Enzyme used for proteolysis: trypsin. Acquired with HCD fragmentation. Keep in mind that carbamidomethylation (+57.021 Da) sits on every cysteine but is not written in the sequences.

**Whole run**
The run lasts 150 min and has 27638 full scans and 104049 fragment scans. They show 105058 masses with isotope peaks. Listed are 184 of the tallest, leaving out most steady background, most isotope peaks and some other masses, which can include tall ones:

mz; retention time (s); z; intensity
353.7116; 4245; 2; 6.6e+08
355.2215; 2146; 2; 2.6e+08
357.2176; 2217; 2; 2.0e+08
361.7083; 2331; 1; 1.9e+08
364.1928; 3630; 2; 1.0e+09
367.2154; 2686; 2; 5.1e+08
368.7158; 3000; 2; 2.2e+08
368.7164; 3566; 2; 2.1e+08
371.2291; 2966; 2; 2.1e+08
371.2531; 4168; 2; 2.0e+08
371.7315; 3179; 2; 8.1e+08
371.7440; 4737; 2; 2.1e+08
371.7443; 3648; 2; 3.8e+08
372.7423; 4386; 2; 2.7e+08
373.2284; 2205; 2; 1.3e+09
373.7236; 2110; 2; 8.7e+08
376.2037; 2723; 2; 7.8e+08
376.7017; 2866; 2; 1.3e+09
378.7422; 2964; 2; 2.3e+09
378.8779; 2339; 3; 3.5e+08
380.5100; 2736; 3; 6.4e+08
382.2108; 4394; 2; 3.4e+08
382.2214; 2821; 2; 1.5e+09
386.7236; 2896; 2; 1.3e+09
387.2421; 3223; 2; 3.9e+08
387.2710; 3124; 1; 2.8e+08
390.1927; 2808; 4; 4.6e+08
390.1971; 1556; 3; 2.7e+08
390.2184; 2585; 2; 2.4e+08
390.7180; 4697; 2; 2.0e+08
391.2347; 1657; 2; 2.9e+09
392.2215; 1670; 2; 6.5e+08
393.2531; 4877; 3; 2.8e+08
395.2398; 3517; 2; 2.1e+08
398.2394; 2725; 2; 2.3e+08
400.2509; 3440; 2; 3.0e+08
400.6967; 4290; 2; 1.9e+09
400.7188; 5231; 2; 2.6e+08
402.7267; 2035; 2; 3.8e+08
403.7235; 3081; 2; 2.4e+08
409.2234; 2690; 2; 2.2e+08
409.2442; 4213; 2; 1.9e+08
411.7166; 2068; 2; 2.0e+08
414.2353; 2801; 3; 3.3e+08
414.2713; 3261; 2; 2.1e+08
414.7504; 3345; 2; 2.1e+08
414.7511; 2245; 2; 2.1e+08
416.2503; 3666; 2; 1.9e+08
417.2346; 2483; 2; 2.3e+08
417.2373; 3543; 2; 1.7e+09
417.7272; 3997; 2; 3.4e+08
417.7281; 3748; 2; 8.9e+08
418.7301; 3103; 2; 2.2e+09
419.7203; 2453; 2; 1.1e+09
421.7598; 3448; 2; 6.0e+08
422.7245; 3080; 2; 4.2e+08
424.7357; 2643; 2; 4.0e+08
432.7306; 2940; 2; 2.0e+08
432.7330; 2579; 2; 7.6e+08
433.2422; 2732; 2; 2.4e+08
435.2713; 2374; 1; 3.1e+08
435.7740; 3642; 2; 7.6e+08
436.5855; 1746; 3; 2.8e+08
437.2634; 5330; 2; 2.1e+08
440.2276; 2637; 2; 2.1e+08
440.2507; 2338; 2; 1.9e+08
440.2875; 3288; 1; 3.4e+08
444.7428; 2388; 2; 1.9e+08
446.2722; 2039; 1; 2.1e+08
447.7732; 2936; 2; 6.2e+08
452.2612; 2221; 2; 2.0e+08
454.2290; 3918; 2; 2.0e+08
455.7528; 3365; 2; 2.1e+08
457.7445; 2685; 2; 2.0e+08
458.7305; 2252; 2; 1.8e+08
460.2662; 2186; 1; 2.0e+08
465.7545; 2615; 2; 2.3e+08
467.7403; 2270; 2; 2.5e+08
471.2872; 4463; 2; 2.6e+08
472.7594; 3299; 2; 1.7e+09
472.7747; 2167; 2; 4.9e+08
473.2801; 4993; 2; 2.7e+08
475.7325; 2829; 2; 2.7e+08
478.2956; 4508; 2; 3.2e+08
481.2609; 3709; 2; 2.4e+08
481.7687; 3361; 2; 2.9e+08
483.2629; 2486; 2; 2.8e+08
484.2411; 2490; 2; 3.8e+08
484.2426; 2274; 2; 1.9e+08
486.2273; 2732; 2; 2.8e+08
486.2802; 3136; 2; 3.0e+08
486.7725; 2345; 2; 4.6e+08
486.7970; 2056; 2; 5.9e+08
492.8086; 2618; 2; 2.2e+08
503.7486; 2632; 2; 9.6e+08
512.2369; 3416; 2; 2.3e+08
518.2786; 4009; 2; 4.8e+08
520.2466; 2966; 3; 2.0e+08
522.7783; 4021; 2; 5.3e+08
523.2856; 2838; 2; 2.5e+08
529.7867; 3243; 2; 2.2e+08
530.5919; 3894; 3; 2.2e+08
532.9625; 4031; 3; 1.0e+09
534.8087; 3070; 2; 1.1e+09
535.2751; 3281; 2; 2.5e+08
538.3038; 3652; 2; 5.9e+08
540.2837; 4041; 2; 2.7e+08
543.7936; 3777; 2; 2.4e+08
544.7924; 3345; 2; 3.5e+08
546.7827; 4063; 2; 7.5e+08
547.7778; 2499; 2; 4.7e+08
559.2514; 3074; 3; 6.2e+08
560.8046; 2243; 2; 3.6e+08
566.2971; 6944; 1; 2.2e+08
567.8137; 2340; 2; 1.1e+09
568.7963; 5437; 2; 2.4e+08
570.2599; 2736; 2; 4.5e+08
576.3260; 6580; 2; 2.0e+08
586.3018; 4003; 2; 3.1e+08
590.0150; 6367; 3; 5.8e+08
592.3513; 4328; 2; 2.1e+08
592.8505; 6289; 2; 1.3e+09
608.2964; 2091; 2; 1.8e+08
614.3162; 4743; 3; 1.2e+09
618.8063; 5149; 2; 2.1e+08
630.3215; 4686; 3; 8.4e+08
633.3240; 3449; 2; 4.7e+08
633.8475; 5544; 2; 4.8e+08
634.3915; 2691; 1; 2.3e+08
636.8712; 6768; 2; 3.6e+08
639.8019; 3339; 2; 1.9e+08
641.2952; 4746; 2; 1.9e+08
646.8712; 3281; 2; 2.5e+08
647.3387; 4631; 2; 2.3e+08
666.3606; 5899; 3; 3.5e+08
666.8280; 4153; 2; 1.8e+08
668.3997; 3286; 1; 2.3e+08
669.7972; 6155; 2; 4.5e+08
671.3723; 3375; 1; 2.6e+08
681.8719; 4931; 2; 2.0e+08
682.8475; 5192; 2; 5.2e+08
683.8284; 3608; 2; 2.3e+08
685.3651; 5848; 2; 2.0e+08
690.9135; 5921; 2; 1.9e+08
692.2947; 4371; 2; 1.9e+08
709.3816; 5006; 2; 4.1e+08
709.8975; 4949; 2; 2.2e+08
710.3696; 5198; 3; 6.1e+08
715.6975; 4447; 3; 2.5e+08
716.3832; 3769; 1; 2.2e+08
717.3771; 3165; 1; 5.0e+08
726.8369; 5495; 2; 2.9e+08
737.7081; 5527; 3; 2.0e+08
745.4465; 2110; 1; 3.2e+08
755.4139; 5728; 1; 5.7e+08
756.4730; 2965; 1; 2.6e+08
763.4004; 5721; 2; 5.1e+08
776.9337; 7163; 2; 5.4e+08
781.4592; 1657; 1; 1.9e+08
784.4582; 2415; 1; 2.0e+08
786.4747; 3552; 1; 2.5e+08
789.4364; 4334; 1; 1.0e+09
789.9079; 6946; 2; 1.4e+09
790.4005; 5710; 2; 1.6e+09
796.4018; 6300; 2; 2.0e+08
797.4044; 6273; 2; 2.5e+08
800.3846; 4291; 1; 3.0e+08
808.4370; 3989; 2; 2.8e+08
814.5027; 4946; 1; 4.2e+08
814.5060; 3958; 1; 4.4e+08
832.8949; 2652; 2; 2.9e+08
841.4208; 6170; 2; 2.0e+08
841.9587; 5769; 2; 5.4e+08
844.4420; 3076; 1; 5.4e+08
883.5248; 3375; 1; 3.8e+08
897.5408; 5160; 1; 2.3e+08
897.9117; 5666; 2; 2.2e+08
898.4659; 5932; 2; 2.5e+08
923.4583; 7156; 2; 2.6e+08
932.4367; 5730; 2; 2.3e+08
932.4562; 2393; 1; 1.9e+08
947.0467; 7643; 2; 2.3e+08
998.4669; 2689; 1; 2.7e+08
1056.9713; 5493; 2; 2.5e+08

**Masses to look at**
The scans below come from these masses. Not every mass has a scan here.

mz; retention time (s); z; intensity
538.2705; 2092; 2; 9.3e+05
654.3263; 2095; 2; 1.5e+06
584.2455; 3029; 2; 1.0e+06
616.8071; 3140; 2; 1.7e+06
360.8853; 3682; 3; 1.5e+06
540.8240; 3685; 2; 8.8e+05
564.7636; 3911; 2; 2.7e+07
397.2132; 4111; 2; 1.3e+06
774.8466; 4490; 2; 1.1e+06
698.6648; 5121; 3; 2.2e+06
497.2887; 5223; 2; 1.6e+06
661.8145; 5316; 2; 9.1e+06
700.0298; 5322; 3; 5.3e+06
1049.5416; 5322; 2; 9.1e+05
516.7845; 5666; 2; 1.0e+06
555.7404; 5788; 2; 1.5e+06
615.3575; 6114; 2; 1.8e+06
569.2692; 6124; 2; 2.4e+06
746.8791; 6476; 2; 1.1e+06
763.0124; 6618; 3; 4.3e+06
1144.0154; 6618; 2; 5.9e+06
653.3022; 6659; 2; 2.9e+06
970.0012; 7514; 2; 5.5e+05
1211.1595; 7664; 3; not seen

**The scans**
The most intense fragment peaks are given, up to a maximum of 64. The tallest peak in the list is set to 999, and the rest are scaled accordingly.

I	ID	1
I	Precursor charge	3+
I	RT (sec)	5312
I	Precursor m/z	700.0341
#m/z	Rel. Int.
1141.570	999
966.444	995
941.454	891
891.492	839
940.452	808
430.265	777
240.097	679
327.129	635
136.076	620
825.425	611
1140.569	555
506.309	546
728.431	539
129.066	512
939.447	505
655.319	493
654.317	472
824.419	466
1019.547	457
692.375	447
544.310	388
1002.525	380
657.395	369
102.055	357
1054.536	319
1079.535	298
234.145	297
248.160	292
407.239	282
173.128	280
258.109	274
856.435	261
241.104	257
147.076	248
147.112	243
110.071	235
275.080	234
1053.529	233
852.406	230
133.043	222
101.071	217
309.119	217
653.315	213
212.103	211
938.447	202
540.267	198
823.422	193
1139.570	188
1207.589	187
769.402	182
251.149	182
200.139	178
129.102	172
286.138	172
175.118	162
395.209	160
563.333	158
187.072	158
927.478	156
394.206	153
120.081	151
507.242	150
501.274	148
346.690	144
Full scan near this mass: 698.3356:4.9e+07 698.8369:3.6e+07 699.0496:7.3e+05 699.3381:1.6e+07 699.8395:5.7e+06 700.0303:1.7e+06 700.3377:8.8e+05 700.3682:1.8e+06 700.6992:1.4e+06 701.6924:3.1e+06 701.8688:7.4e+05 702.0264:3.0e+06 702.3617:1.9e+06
Likeliest peptide: HLGVVGECNIQYALNPVSK [99%]
Identified fragments: immonium Q (101.071); immonium E (102.055); immonium H (110.071); y1-H2O+ (129.102); immonium C(cam) (133.043); immonium Y (136.076); y1+ (147.112); y2+ (234.145); b2+ (251.149); internal VGE (286.138); b7++ (346.690); b4+ (407.239); y4+ (430.265); y9-H2O++ (501.274); b5+ (506.309); b10++ (540.267); y5+ (544.310); b6+ (563.333); y6+ (657.395); b7+ (692.375); y7+ (728.431); b8+ (852.406); y8+ (891.492); a9+ (938.447); b9+ (966.444); y9-NH3+ (1002.525); y9+ (1019.547); b10+ (1079.535); b11+ (1207.589)

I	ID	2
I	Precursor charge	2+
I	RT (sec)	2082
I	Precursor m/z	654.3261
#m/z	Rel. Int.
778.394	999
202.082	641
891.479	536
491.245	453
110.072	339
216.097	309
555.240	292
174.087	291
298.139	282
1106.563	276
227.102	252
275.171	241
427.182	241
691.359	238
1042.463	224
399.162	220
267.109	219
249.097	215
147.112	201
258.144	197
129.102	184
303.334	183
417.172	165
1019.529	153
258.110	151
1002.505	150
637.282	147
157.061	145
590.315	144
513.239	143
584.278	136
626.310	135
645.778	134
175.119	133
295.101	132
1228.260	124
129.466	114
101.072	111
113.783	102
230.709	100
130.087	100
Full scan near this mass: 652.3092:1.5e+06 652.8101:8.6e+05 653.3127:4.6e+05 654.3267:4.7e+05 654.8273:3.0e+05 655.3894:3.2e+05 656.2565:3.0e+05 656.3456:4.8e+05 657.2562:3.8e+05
Likeliest peptide: NSSQISTVSEQK [99%]
Identified fragments: immonium Q (101.072); y1-H2O+ (129.102); y1-NH3+ (130.087); y1+ (147.112); a2+ (174.087); b2+ (202.082); internal SQ (216.097); internal EQ (258.110); y2-NH3+ (258.144); y2+ (275.171); b4-H2O+ (399.162); b4+ (417.172); y4+ (491.245); y5+ (590.315); y6+ (691.359); y7+ (778.394); y8+ (891.479); y9-NH3+ (1002.505); y9+ (1019.529); y10+ (1106.563)

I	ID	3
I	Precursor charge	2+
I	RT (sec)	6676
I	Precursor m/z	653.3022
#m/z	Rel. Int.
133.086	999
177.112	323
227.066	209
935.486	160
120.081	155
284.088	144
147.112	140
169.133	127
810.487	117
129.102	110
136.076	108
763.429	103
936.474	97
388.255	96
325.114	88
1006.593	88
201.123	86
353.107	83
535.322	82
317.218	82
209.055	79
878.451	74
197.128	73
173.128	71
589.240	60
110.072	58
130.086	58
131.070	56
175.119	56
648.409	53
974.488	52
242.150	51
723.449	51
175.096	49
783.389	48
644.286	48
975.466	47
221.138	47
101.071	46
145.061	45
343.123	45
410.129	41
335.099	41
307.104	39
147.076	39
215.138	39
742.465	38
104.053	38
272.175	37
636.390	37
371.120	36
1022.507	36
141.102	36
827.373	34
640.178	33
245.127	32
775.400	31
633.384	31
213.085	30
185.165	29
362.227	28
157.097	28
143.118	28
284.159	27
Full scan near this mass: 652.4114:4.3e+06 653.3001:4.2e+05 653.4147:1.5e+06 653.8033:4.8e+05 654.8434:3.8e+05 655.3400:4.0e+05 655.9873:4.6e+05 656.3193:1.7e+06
Likeliest peptide: EN(-nh3)GSGDDLFAGLK [75%]
Identified fragments: immonium F (120.081); y1-H2O+ (129.102); y1-NH3+ (130.086); y1+ (147.112); b2-H2O+ (209.055); b2+ (227.066); internal AGL (242.150); b3+ (284.088); y3+ (317.218); a4+ (343.123); b4-H2O+ (353.107); b4+ (371.120); y4+ (388.255); b5-H2O+ (410.129); y5+ (535.322); b7-H2O+ (640.178); prec-H2O++ (644.286); y6+ (648.409); y7+ (763.429); y8+ (878.451); y9+ (935.486); y10+ (1022.507)

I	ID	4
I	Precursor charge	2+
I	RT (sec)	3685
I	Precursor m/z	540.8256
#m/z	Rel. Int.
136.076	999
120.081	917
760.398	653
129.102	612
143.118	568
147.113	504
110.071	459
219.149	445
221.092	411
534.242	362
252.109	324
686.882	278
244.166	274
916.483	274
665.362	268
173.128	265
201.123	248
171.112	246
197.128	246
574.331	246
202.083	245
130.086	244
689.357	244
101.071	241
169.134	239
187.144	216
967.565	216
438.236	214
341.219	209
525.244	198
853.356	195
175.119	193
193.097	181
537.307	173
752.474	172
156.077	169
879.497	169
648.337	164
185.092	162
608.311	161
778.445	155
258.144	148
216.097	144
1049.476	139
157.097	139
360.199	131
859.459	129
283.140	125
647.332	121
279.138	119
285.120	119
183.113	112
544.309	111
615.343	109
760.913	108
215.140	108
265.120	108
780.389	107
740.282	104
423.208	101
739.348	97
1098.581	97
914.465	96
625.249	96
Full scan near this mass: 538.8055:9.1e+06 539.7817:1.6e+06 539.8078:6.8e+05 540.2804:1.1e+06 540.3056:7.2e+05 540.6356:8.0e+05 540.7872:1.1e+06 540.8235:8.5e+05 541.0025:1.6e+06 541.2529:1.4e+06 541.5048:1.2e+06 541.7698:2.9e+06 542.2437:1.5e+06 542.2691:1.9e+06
Likeliest peptide: ISQLEHILK [80%] or LSQLEHILK [10%]
I/L variants: identical fragment masses.
Identified fragments, assuming the first: immonium Q (101.071); immonium H (110.071); y1-H2O+ (129.102); y1-NH3+ (130.086); y1+ (147.113); a2+ (173.128); b2-H2O+ (183.113); b2+ (201.123); y6+ (752.474); y8+ (967.565)

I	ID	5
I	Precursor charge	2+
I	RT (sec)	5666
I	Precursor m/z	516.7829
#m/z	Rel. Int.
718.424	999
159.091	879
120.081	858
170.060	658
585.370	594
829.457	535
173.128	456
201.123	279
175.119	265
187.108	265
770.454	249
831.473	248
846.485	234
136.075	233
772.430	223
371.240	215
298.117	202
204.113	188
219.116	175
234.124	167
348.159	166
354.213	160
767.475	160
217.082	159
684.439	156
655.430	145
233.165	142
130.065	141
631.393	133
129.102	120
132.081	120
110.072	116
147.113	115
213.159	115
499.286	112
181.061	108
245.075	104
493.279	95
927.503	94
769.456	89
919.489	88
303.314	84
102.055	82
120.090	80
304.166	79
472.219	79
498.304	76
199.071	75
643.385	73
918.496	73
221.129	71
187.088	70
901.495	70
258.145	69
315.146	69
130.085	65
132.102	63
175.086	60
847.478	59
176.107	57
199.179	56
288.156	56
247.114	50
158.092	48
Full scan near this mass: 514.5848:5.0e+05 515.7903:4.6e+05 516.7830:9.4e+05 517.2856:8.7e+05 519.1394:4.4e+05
Likeliest peptide: WQSLFPVR [99%]
Identified fragments: immonium F (120.081); y1-NH3+ (158.092); immonium W (159.091); y1+ (175.119); b2-NH3+ (298.117); b2+ (315.146); y3-NH3+ (354.213); y3+ (371.240); y5+ (631.393); y6+ (718.424); y7-NH3+ (829.457); y7+ (846.485)

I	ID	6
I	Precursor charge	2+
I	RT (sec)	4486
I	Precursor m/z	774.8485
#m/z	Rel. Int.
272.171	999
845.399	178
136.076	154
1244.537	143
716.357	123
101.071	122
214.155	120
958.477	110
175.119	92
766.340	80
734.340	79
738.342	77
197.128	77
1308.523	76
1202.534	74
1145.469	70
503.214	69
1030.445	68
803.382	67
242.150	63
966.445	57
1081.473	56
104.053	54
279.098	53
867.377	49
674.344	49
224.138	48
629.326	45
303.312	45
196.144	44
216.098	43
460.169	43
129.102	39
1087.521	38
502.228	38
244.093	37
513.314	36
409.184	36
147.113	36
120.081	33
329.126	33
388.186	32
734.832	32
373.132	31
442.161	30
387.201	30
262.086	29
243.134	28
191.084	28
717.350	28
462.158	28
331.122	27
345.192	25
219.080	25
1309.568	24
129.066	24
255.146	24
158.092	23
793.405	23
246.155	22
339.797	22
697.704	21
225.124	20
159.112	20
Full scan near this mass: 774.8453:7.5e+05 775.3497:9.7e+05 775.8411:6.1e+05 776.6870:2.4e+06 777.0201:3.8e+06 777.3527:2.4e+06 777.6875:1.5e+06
Likeliest peptide: MSQDEIESIEDPR [99%]
Identified fragments: immonium Q (101.071); immonium M (104.053); y1-NH3+ (158.092); y1+ (175.119); a2+ (191.084); internal SQ (216.098); b2+ (219.080); internal EI-H2O (225.124); internal EI (243.134); internal QD (244.093); y2-NH3+ (255.146); y2+ (272.171); b3-H2O+ (329.126); internal SQD (331.122); internal QDE (373.132); y3+ (387.201); internal SQDE (460.169); b4+ (462.158); y5+ (629.326); y6+ (716.357); prec-NH3++ (766.340); y7+ (845.399); y8+ (958.477); y9+ (1087.521); b10-NH3+ (1145.469)

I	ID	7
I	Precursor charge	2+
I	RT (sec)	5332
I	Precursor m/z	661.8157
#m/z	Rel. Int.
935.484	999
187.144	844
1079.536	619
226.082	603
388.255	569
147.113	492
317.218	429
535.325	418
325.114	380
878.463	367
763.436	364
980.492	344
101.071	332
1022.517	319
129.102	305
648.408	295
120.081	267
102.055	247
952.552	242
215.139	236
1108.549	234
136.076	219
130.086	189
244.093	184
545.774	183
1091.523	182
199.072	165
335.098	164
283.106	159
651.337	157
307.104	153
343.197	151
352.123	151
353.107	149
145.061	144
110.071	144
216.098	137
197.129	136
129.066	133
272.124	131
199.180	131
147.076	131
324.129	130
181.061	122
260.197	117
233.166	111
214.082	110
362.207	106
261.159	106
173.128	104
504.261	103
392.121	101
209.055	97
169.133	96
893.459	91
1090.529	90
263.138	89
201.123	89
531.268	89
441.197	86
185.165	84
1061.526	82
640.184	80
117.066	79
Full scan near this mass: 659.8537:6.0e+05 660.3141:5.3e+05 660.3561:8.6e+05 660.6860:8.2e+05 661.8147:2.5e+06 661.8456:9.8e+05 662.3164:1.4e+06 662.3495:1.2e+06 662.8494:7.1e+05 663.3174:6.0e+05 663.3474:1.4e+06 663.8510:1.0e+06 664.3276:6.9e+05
Likeliest peptide: ENGSGDDLFAGLK [99%]
Identified fragments: internal AG-CO (101.071); a1+ (102.055); internal GS-CO (117.066); immonium F (120.081); internal AG (129.066); y1-H2O+ (129.102); y1-NH3+ (130.086); internal GS (145.061); y1+ (147.113); a2+ (216.098); b2-H2O+ (226.082); internal LF-CO (233.166); b2+ (244.093); y2+ (260.197); internal LF (261.159); b3-H2O+ (283.106); y3+ (317.218); y4+ (388.255); y11-H2O++ (531.268); y5+ (535.325); y6+ (648.408); y7+ (763.436); y8+ (878.463); y9+ (935.484); y10+ (1022.517); y11-H2O+ (1061.526); y11+ (1079.536)
Probable co-eluting peptide: TLQSELFEVEK (2+, m/z 661.85): b2+ (215.139); b3+ (343.197); y5+ (651.337); y7+ (893.459); y8+ (980.492); y9+ (1108.549)

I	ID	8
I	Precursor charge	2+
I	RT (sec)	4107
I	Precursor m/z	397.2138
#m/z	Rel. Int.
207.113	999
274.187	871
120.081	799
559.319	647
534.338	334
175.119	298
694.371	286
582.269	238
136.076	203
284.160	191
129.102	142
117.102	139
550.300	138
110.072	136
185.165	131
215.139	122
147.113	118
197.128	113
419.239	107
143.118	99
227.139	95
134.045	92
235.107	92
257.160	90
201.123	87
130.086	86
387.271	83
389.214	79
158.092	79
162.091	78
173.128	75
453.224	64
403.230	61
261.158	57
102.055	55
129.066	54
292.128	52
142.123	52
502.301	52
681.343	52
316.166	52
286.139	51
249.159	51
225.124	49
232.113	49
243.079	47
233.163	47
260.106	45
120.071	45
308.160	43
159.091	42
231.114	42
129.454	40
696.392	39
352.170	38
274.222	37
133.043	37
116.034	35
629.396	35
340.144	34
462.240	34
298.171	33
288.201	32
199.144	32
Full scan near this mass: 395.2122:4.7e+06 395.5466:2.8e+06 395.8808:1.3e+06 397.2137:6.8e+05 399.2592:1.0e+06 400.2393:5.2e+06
Likeliest peptide: SFGLDVR [95%]
Identified fragments: immonium F (120.081); y1-NH3+ (158.092); y1+ (175.119); a2+ (207.113); b2+ (235.107); y2-NH3+ (257.160); y2+ (274.187); internal GLD (286.139); b3+ (292.128); y3+ (389.214); y4+ (502.301); y5+ (559.319)

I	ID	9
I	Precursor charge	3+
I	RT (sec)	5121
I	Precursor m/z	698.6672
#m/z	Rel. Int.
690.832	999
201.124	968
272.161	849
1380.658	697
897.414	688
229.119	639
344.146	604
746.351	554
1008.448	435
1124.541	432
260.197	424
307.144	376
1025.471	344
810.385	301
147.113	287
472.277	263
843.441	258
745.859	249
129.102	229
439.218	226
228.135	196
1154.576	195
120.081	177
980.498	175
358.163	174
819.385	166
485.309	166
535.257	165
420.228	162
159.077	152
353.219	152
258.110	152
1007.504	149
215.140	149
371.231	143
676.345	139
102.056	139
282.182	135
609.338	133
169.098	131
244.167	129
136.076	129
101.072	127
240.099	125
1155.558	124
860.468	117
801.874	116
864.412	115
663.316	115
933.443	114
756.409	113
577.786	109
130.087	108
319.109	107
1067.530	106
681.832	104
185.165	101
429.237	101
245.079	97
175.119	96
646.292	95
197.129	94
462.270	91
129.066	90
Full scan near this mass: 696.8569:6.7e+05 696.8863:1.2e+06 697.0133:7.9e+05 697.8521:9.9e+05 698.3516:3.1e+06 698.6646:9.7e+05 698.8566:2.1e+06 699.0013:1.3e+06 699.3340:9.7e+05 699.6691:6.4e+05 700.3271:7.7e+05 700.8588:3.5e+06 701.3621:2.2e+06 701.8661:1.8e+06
Likeliest peptide: VEDIEQPESSHSFFSISR [99%]
Identified fragments: immonium Q (101.072); immonium E (102.056); immonium F (120.081); y1+ (175.119); a2+ (201.124); b2+ (229.119); internal EQ-H2O (240.099); internal ED (245.079); internal EQ (258.110); b3+ (344.146); internal EDI (358.163); b4-H2O+ (439.218); y4+ (462.270); y10++ (577.786); y5+ (609.338); y12-H2O++ (681.832); y12++ (690.832); y13-H2O++ (745.859); y13-NH3++ (746.351); y6+ (756.409); y14-H2O++ (810.385); y14++ (819.385); y7+ (843.441); y16++ (933.443); y8+ (980.498); y9+ (1067.530); y10+ (1154.576); y12+ (1380.658)
Probable co-eluting peptide: TGIVQSFQDICK (2+, m/z 698.36): y1+ (147.113); b2+ (159.077); b3+ (272.161); y2+ (307.144); b4+ (371.231); y3+ (420.228); y4+ (535.257); y5+ (663.316); y7+ (897.414); y8+ (1025.471); y9+ (1124.541)

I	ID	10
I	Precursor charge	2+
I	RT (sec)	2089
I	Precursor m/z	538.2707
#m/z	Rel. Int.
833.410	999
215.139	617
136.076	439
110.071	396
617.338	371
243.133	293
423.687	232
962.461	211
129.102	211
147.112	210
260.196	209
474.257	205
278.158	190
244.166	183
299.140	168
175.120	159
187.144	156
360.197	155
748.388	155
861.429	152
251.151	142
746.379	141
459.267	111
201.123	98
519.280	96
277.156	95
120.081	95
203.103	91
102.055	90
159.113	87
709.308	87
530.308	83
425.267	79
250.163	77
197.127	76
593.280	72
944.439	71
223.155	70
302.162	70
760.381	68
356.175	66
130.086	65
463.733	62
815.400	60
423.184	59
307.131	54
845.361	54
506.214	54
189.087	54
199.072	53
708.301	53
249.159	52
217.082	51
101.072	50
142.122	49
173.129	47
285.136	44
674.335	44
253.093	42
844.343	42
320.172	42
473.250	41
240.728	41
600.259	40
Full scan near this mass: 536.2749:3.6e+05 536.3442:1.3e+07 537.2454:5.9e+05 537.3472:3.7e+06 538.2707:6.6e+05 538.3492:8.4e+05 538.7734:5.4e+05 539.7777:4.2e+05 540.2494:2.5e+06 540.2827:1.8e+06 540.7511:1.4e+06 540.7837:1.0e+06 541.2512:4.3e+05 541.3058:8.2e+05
Likeliest peptide: LESESAVANR [99%]
Identified fragments: immonium E (102.055); y1+ (175.120); a2+ (215.139); b2+ (243.133); y3+ (360.197); y4+ (459.267); y5+ (530.308); y6+ (617.338); y7+ (746.379); y8-H2O+ (815.400); y8+ (833.410); y9-H2O+ (944.439); y9+ (962.461)

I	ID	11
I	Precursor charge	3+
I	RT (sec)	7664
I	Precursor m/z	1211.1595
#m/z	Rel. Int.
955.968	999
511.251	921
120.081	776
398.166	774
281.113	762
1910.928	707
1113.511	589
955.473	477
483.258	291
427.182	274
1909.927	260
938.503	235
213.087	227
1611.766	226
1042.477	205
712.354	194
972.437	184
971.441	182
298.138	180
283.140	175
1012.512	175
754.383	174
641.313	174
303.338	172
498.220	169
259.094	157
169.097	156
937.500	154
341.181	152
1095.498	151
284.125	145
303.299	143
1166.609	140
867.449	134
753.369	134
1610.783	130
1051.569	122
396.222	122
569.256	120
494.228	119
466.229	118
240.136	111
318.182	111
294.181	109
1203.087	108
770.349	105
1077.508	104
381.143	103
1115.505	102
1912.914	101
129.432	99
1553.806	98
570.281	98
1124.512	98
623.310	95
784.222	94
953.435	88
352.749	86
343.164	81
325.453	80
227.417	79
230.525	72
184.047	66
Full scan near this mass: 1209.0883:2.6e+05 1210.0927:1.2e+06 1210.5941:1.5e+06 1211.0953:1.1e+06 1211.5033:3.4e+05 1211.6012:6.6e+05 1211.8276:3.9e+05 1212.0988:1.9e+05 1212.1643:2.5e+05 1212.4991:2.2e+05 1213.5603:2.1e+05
Likeliest peptide: AAPAATSAASGDAAPAEEAAAEEEEESDDDM(ox)GFGLFD [90%]
Identified fragments: immonium F (120.081); b3+ (240.136); y2+ (281.113); internal PAE (298.138); internal FGL (318.182); internal PAAT (341.181); internal PAEE (427.182); b6+ (483.258); internal PAEEA (498.220); internal PAEEAA (569.256); b7+ (570.281); b8-H2O+ (623.310); b8+ (641.313); b9+ (712.354); b12-H2O+ (953.435); b12+ (971.441); b12+ iso1 (972.437); b13+ (1042.477); b14-H2O+ (1095.498); b14+ (1113.511)

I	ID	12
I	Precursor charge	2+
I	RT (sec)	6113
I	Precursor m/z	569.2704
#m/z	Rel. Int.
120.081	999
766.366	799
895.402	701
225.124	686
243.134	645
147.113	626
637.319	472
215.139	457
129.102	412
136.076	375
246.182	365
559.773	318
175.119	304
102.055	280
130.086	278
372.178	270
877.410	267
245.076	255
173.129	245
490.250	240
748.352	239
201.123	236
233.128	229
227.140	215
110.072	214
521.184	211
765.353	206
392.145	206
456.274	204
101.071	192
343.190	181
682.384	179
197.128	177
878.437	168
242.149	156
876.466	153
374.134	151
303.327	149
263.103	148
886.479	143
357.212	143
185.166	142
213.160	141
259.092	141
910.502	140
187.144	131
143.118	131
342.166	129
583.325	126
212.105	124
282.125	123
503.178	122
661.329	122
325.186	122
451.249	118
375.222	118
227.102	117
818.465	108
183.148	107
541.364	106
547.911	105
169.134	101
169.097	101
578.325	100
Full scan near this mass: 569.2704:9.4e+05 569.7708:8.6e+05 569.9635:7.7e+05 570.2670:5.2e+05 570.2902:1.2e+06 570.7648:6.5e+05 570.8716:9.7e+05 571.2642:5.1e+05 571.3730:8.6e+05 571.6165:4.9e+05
Likeliest peptide: (ac)-SLEEFDEVK [99%]
Identified fragments: a1+ (102.055); immonium F (120.081); y1-H2O+ (129.102); y1-NH3+ (130.086); y1+ (147.113); a2+ (215.139); b2-H2O+ (225.124); b2+ (243.134); internal DE (245.076); y2+ (246.182); internal EE (259.092); internal FD (263.103); y3-H2O+ (357.212); b3+ (372.178); internal EFD-H2O (374.134); y3+ (375.222); internal EFD (392.145); y4+ (490.250); internal EEFD (521.184); y5+ (637.319); y6-H2O+ (748.352); y6+ (766.366); y7+ (895.402)

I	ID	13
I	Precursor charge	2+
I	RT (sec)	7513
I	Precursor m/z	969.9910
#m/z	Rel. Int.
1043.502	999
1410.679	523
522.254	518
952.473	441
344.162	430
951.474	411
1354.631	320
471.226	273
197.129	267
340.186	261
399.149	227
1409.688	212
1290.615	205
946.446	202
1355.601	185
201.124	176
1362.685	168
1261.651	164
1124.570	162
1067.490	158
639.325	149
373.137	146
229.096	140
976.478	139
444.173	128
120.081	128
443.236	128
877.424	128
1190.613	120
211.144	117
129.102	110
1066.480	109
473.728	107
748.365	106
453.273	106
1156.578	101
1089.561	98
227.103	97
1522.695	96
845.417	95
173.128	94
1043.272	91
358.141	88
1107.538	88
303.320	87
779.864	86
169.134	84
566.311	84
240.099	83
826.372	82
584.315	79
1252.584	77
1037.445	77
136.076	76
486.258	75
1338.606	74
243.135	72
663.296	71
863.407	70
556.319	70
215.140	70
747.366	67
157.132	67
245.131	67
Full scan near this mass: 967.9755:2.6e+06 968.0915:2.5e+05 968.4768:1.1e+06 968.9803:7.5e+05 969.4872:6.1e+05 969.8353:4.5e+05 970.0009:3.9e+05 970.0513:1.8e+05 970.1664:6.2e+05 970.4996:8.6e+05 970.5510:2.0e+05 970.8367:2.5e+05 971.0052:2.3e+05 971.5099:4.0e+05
Likeliest peptide: SLVNYTATILDLTEEEK [90%]
Identified fragments: y1-H2O+ (129.102); immonium Y (136.076); a2+ (173.128); b2+ (201.124); y6+ (748.365); y7+ (863.407); y8+ (976.478); y9+ (1089.561); y10+ (1190.613); y11+ (1261.651); y12+ (1362.685)

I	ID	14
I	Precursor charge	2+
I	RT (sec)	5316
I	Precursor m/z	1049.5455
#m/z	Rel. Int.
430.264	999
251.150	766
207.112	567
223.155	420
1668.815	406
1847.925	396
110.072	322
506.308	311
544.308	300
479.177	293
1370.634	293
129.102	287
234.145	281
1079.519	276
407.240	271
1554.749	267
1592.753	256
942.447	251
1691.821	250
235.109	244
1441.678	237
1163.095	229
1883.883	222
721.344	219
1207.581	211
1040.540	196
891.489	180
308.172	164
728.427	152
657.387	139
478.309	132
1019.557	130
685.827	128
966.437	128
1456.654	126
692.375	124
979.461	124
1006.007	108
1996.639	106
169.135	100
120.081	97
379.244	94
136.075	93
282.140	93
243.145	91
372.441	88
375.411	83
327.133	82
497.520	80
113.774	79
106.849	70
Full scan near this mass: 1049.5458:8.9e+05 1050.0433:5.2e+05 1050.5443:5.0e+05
Same neutral mass as scan 1, in a different charge state and at about the same time. Shared peaks include scan 1's b11+, y2+, y4+, y5+, y6+, y7+, y8+ and y9+.
Likeliest peptide: HLGVVGECNIQYALNPVSK [99%]
Identified fragments: immonium H (110.072); y1-H2O+ (129.102); immonium Y (136.075); a2+ (223.155); y2+ (234.145); b2+ (251.150); b3+ (308.172); a4+ (379.244); b4+ (407.240); y4+ (430.264); a5+ (478.309); b5+ (506.308); y5+ (544.308); y6+ (657.387); b12++ (685.827); b7+ (692.375); b13++ (721.344); y7+ (728.427); y8+ (891.489); b9+ (966.437); y9+ (1019.557); prec-H2O++ (1040.540); b10+ (1079.519); b11+ (1207.581); b12+ (1370.634); b13+ (1441.678); b14+ (1554.749); y14+ (1592.753); b15+ (1668.815); y15+ (1691.821); y17+ (1847.925)

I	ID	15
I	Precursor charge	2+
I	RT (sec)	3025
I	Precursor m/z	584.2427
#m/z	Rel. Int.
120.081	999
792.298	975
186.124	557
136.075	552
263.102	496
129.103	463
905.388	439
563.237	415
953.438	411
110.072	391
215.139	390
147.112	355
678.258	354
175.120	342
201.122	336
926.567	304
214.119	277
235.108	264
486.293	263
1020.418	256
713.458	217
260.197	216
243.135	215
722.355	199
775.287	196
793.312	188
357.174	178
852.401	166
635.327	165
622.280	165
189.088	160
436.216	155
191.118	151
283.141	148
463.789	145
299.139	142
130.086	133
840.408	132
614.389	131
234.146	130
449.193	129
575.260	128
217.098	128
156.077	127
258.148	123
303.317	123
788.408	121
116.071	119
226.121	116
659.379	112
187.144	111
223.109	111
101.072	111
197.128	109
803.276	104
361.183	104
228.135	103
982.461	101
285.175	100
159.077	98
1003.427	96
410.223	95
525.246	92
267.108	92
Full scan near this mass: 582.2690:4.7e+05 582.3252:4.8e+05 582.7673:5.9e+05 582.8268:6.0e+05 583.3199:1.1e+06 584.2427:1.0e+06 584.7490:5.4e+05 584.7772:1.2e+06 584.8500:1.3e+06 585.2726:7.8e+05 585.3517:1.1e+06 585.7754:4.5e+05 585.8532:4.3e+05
Likeliest peptide: FDINDNCNR [99%]
Identified fragments: immonium F (120.081); y1+ (175.120); a2+ (235.108); b2+ (263.102); y3+ (449.193); y4+ (563.237); y5+ (678.258); y6-NH3+ (775.287); y6+ (792.298); y7+ (905.388); y8+ (1020.418)
Probable co-eluting peptide: LENVVKPEIK (2+, m/z 584.85): y1+ (147.112); b2+ (243.135); y2+ (260.197); b3+ (357.174); y4+ (486.293); y5+ (614.389); y6+ (713.458); y8+ (926.567)

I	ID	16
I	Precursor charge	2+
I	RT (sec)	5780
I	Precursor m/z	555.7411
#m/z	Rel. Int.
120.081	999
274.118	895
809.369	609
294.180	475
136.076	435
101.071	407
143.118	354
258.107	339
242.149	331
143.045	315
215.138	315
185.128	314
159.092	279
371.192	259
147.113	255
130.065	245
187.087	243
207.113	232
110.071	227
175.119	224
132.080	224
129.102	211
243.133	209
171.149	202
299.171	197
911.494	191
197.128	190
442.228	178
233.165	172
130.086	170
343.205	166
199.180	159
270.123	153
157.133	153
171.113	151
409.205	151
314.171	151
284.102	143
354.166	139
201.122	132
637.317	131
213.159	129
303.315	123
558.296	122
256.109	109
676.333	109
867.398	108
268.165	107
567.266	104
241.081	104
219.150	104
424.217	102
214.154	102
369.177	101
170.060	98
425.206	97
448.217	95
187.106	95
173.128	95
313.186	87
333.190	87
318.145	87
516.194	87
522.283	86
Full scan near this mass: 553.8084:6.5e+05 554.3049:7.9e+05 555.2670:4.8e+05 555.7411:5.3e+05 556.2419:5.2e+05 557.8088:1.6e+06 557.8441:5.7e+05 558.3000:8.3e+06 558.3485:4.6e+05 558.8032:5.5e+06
Likeliest peptide: DWGDDIDFK [99%]
Identified fragments: immonium F (120.081); y1-H2O+ (129.102); y1-NH3+ (130.086); y1+ (147.113); immonium W (159.092); a2+ (274.118); b2-H2O+ (284.102); y2+ (294.180); y3+ (409.205); y4+ (522.283); y5+ (637.317); y7+ (809.369)

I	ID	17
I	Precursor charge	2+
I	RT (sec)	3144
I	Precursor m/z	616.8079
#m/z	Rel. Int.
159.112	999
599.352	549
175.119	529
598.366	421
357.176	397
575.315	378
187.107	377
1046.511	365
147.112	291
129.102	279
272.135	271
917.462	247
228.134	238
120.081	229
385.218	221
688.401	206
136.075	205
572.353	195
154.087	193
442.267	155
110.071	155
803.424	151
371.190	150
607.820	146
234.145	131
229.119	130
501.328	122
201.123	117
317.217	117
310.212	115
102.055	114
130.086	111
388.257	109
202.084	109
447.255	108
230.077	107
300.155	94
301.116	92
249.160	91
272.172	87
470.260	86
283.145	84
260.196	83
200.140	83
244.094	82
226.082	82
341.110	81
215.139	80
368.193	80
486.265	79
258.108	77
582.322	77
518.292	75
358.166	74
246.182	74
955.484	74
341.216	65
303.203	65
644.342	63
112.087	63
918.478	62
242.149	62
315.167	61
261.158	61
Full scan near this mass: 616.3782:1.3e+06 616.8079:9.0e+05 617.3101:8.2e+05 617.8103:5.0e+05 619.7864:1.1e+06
Likeliest peptide: SVENDLGANVSK [99%]
Identified fragments: immonium E (102.055); y1-H2O+ (129.102); y1-NH3+ (130.086); y1+ (147.112); a2+ (159.112); b2+ (187.107); y2+ (234.145); internal LGA (242.149); internal DLGA (357.176); y4+ (447.255); y5+ (518.292); y6+ (575.315); y7+ (688.401); y8+ (803.424); y9+ (917.462); y10+ (1046.511)

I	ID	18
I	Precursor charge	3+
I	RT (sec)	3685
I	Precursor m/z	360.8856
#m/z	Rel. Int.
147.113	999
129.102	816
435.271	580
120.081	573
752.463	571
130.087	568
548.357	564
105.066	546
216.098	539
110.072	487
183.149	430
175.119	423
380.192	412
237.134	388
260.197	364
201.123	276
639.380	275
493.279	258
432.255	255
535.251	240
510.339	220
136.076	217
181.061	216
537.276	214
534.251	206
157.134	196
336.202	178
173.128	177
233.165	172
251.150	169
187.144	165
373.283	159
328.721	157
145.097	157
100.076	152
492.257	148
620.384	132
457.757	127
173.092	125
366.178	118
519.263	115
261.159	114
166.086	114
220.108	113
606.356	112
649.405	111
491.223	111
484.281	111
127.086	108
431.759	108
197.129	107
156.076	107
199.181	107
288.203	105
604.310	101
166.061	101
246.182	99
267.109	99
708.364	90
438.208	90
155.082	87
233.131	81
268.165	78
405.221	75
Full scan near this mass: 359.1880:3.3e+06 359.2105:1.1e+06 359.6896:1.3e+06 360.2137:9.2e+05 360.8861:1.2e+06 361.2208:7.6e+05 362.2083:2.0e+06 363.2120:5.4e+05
Likeliest peptide: ISQLEHILK [85%] or LSQLEHILK [10%]
I/L variants: identical fragment masses.
Identified fragments, assuming the first: immonium H (110.072); y1-H2O+ (129.102); y1-NH3+ (130.087); y1+ (147.113); a2+ (173.128); y3++ (187.144); b2+ (201.123); y2+ (260.197); y3+ (373.283); internal LEH (380.192); y7-H2O++ (431.759); y7-NH3++ (432.255); y8++ (484.281); internal LEHI (493.279); y4+ (510.339); y5+ (639.380); b6+ (708.364); y6+ (752.463)

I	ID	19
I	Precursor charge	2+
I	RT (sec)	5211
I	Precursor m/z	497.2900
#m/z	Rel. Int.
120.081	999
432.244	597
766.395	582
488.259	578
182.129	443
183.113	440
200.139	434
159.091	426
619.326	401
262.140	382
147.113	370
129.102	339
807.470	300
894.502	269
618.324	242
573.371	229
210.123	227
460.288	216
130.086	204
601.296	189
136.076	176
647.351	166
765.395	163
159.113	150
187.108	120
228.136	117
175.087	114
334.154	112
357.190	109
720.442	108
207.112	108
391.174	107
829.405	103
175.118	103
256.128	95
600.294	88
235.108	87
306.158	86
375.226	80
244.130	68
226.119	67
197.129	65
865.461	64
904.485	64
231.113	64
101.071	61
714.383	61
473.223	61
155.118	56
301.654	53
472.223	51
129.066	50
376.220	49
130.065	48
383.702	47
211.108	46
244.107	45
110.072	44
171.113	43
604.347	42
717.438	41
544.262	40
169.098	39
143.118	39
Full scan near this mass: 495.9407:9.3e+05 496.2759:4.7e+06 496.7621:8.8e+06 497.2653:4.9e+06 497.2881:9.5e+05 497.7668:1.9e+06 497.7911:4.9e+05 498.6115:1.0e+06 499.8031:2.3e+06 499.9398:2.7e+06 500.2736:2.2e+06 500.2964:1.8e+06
Likeliest peptide: VSSFLTALR [99%]
Identified fragments: immonium F (120.081); a2+ (159.113); b2-H2O+ (169.098); y1+ (175.118); b2+ (187.108); b3-H2O+ (256.128); y4+ (460.288); y5+ (573.371); y6+ (720.442); y7+ (807.470); y8+ (894.502)

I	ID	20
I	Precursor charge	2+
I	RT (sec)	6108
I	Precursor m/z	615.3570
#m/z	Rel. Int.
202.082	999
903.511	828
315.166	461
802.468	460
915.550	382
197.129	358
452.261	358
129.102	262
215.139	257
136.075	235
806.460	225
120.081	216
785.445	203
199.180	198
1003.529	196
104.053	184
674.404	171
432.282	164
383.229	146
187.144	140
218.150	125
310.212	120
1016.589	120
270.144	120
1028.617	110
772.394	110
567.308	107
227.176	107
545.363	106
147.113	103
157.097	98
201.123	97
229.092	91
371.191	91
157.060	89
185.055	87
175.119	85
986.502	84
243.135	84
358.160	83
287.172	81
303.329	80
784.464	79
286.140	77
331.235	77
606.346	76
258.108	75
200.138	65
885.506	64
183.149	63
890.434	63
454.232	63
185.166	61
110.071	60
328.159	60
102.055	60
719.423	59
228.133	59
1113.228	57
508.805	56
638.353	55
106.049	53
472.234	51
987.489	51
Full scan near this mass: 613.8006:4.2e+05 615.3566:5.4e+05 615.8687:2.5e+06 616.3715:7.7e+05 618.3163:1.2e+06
Likeliest peptide: SNLLQELTIAK [99%]
Identified fragments: immonium E (102.055); y1-H2O+ (129.102); y1+ (147.113); b2-NH3+ (185.055); y2-H2O+ (200.138); y2-NH3+ (201.123); b2+ (202.082); y2+ (218.150); a3+ (287.172); b3+ (315.166); y3+ (331.235); internal LQE (371.191); y4+ (432.282); y5+ (545.363); y6+ (674.404); y7-NH3+ (785.445); y7+ (802.468); y8+ (915.550)

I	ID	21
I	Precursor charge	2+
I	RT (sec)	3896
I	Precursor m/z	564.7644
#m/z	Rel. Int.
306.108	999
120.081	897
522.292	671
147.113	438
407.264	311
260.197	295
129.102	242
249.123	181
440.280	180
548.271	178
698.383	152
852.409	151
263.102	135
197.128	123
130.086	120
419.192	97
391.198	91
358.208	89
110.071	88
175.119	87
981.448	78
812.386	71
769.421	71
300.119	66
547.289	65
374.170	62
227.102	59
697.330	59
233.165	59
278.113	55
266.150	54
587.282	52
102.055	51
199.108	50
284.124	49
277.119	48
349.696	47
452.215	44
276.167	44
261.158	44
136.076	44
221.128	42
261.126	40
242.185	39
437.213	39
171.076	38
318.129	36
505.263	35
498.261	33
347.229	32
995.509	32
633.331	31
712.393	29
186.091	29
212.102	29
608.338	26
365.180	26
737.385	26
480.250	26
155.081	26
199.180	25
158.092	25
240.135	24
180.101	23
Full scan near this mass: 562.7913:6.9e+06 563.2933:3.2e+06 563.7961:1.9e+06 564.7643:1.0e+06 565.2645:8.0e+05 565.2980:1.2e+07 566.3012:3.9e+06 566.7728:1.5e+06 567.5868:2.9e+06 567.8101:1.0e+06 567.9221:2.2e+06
Likeliest peptide: FEDENFTVK [99%]
Identified fragments: immonium E (102.055); immonium F (120.081); y1-H2O+ (129.102); y1-NH3+ (130.086); y1+ (147.113); a2+ (249.123); b2+ (277.119); y3+ (347.229); y5+ (608.338); y6+ (737.385); y7+ (852.409); y8+ (981.448)

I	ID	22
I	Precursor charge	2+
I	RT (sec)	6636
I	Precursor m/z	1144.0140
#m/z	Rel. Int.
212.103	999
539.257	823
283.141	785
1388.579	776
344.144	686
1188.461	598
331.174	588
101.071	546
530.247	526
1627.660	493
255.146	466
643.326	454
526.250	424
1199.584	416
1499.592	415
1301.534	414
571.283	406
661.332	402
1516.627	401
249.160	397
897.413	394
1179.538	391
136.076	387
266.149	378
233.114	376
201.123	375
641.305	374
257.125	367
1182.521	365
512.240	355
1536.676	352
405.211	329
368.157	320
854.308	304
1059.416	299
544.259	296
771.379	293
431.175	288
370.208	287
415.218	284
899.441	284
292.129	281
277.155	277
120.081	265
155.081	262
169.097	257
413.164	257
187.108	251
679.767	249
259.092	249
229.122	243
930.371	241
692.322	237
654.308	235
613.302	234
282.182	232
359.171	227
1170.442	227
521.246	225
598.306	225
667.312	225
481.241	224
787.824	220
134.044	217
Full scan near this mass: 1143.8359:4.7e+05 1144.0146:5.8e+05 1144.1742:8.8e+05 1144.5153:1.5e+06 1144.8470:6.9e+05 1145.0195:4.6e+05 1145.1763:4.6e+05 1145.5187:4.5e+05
Likeliest peptide: VSLDDLQQSIEEDEDHVQST [99%]
Identified fragments: immonium Q (101.071); b2-H2O+ (169.097); b2+ (187.108); b3-H2O+ (282.182); internal LDD (344.144); internal LQQ (370.208); b4+ (415.218); internal SLDD (431.175); b5-H2O+ (512.240); b5+ (530.247); y5+ (571.283); b6+ (643.326); b7+ (771.379); b8+ (899.441); y8+ (930.371); y9+ (1059.416); y10-H2O+ (1170.442); y10+ (1188.461); y11+ (1301.534); y12+ (1388.579); y13-NH3+ (1499.592); y13+ (1516.627); y14-NH3+ (1627.660)

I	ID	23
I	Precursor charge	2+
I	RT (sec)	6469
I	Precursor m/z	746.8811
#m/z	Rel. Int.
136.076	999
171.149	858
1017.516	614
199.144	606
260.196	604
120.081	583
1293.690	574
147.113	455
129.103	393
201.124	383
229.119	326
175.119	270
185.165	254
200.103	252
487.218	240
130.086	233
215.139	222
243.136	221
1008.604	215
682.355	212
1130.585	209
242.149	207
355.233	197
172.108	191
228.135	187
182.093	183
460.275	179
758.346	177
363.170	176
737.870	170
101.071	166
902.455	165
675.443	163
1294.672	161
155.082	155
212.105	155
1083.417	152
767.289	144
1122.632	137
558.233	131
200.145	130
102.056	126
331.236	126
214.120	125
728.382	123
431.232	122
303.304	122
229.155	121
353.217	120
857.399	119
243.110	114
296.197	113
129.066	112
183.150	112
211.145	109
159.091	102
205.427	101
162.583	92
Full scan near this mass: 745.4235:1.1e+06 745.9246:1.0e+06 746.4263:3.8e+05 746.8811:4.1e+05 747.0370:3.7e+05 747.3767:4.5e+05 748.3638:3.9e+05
Likeliest peptide: QAYIDDDVLEALK [99%]
Identified fragments: a1+ (101.071); immonium E (102.056); y1-H2O+ (129.103); y1-NH3+ (130.086); immonium Y (136.076); y1+ (147.113); a2+ (172.108); b2-H2O+ (182.093); b2+ (200.103); y2+ (260.196); y3+ (331.236); b3+ (363.170); y4+ (460.275); prec-H2O++ (737.870); y9+ (1017.516); y10+ (1130.585)

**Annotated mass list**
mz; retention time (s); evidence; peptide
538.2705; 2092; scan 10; LESESAVANR
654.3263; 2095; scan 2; NSSQISTVSEQK
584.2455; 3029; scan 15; FDINDNCNR
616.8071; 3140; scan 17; SVENDLGANVSK
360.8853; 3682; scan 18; ISQLEHILK
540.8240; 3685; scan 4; ISQLEHILK (I or L uncertain)
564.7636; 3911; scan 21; FEDENFTVK
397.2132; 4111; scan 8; SFGLDVR
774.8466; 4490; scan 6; MSQDEIESIEDPR
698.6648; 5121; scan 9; VEDIEQPESSHSFFSISR
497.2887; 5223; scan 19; VSSFLTALR
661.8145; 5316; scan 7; ENGSGDDLFAGLK
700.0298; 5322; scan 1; HLGVVGECNIQYALNPVSK
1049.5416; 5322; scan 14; HLGVVGECNIQYALNPVSK
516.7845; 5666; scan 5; WQSLFPVR
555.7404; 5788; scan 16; DWGDDIDFK
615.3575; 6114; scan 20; SNLLQELTIAK
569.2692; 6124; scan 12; (ac)-SLEEFDEVK
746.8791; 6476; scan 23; QAYIDDDVLEALK
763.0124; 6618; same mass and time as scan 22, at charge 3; VSLDDLQQSIEEDEDHVQST
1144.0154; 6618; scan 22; VSLDDLQQSIEEDEDHVQST
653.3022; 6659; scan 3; EN(-nh3)GSGDDLFAGLK (uncertain)
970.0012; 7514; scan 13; SLVNYTATILDLTEEEK
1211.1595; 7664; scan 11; AAPAATSAASGDAAPAEEAAAEEEEESDDDM(ox)GFGLFD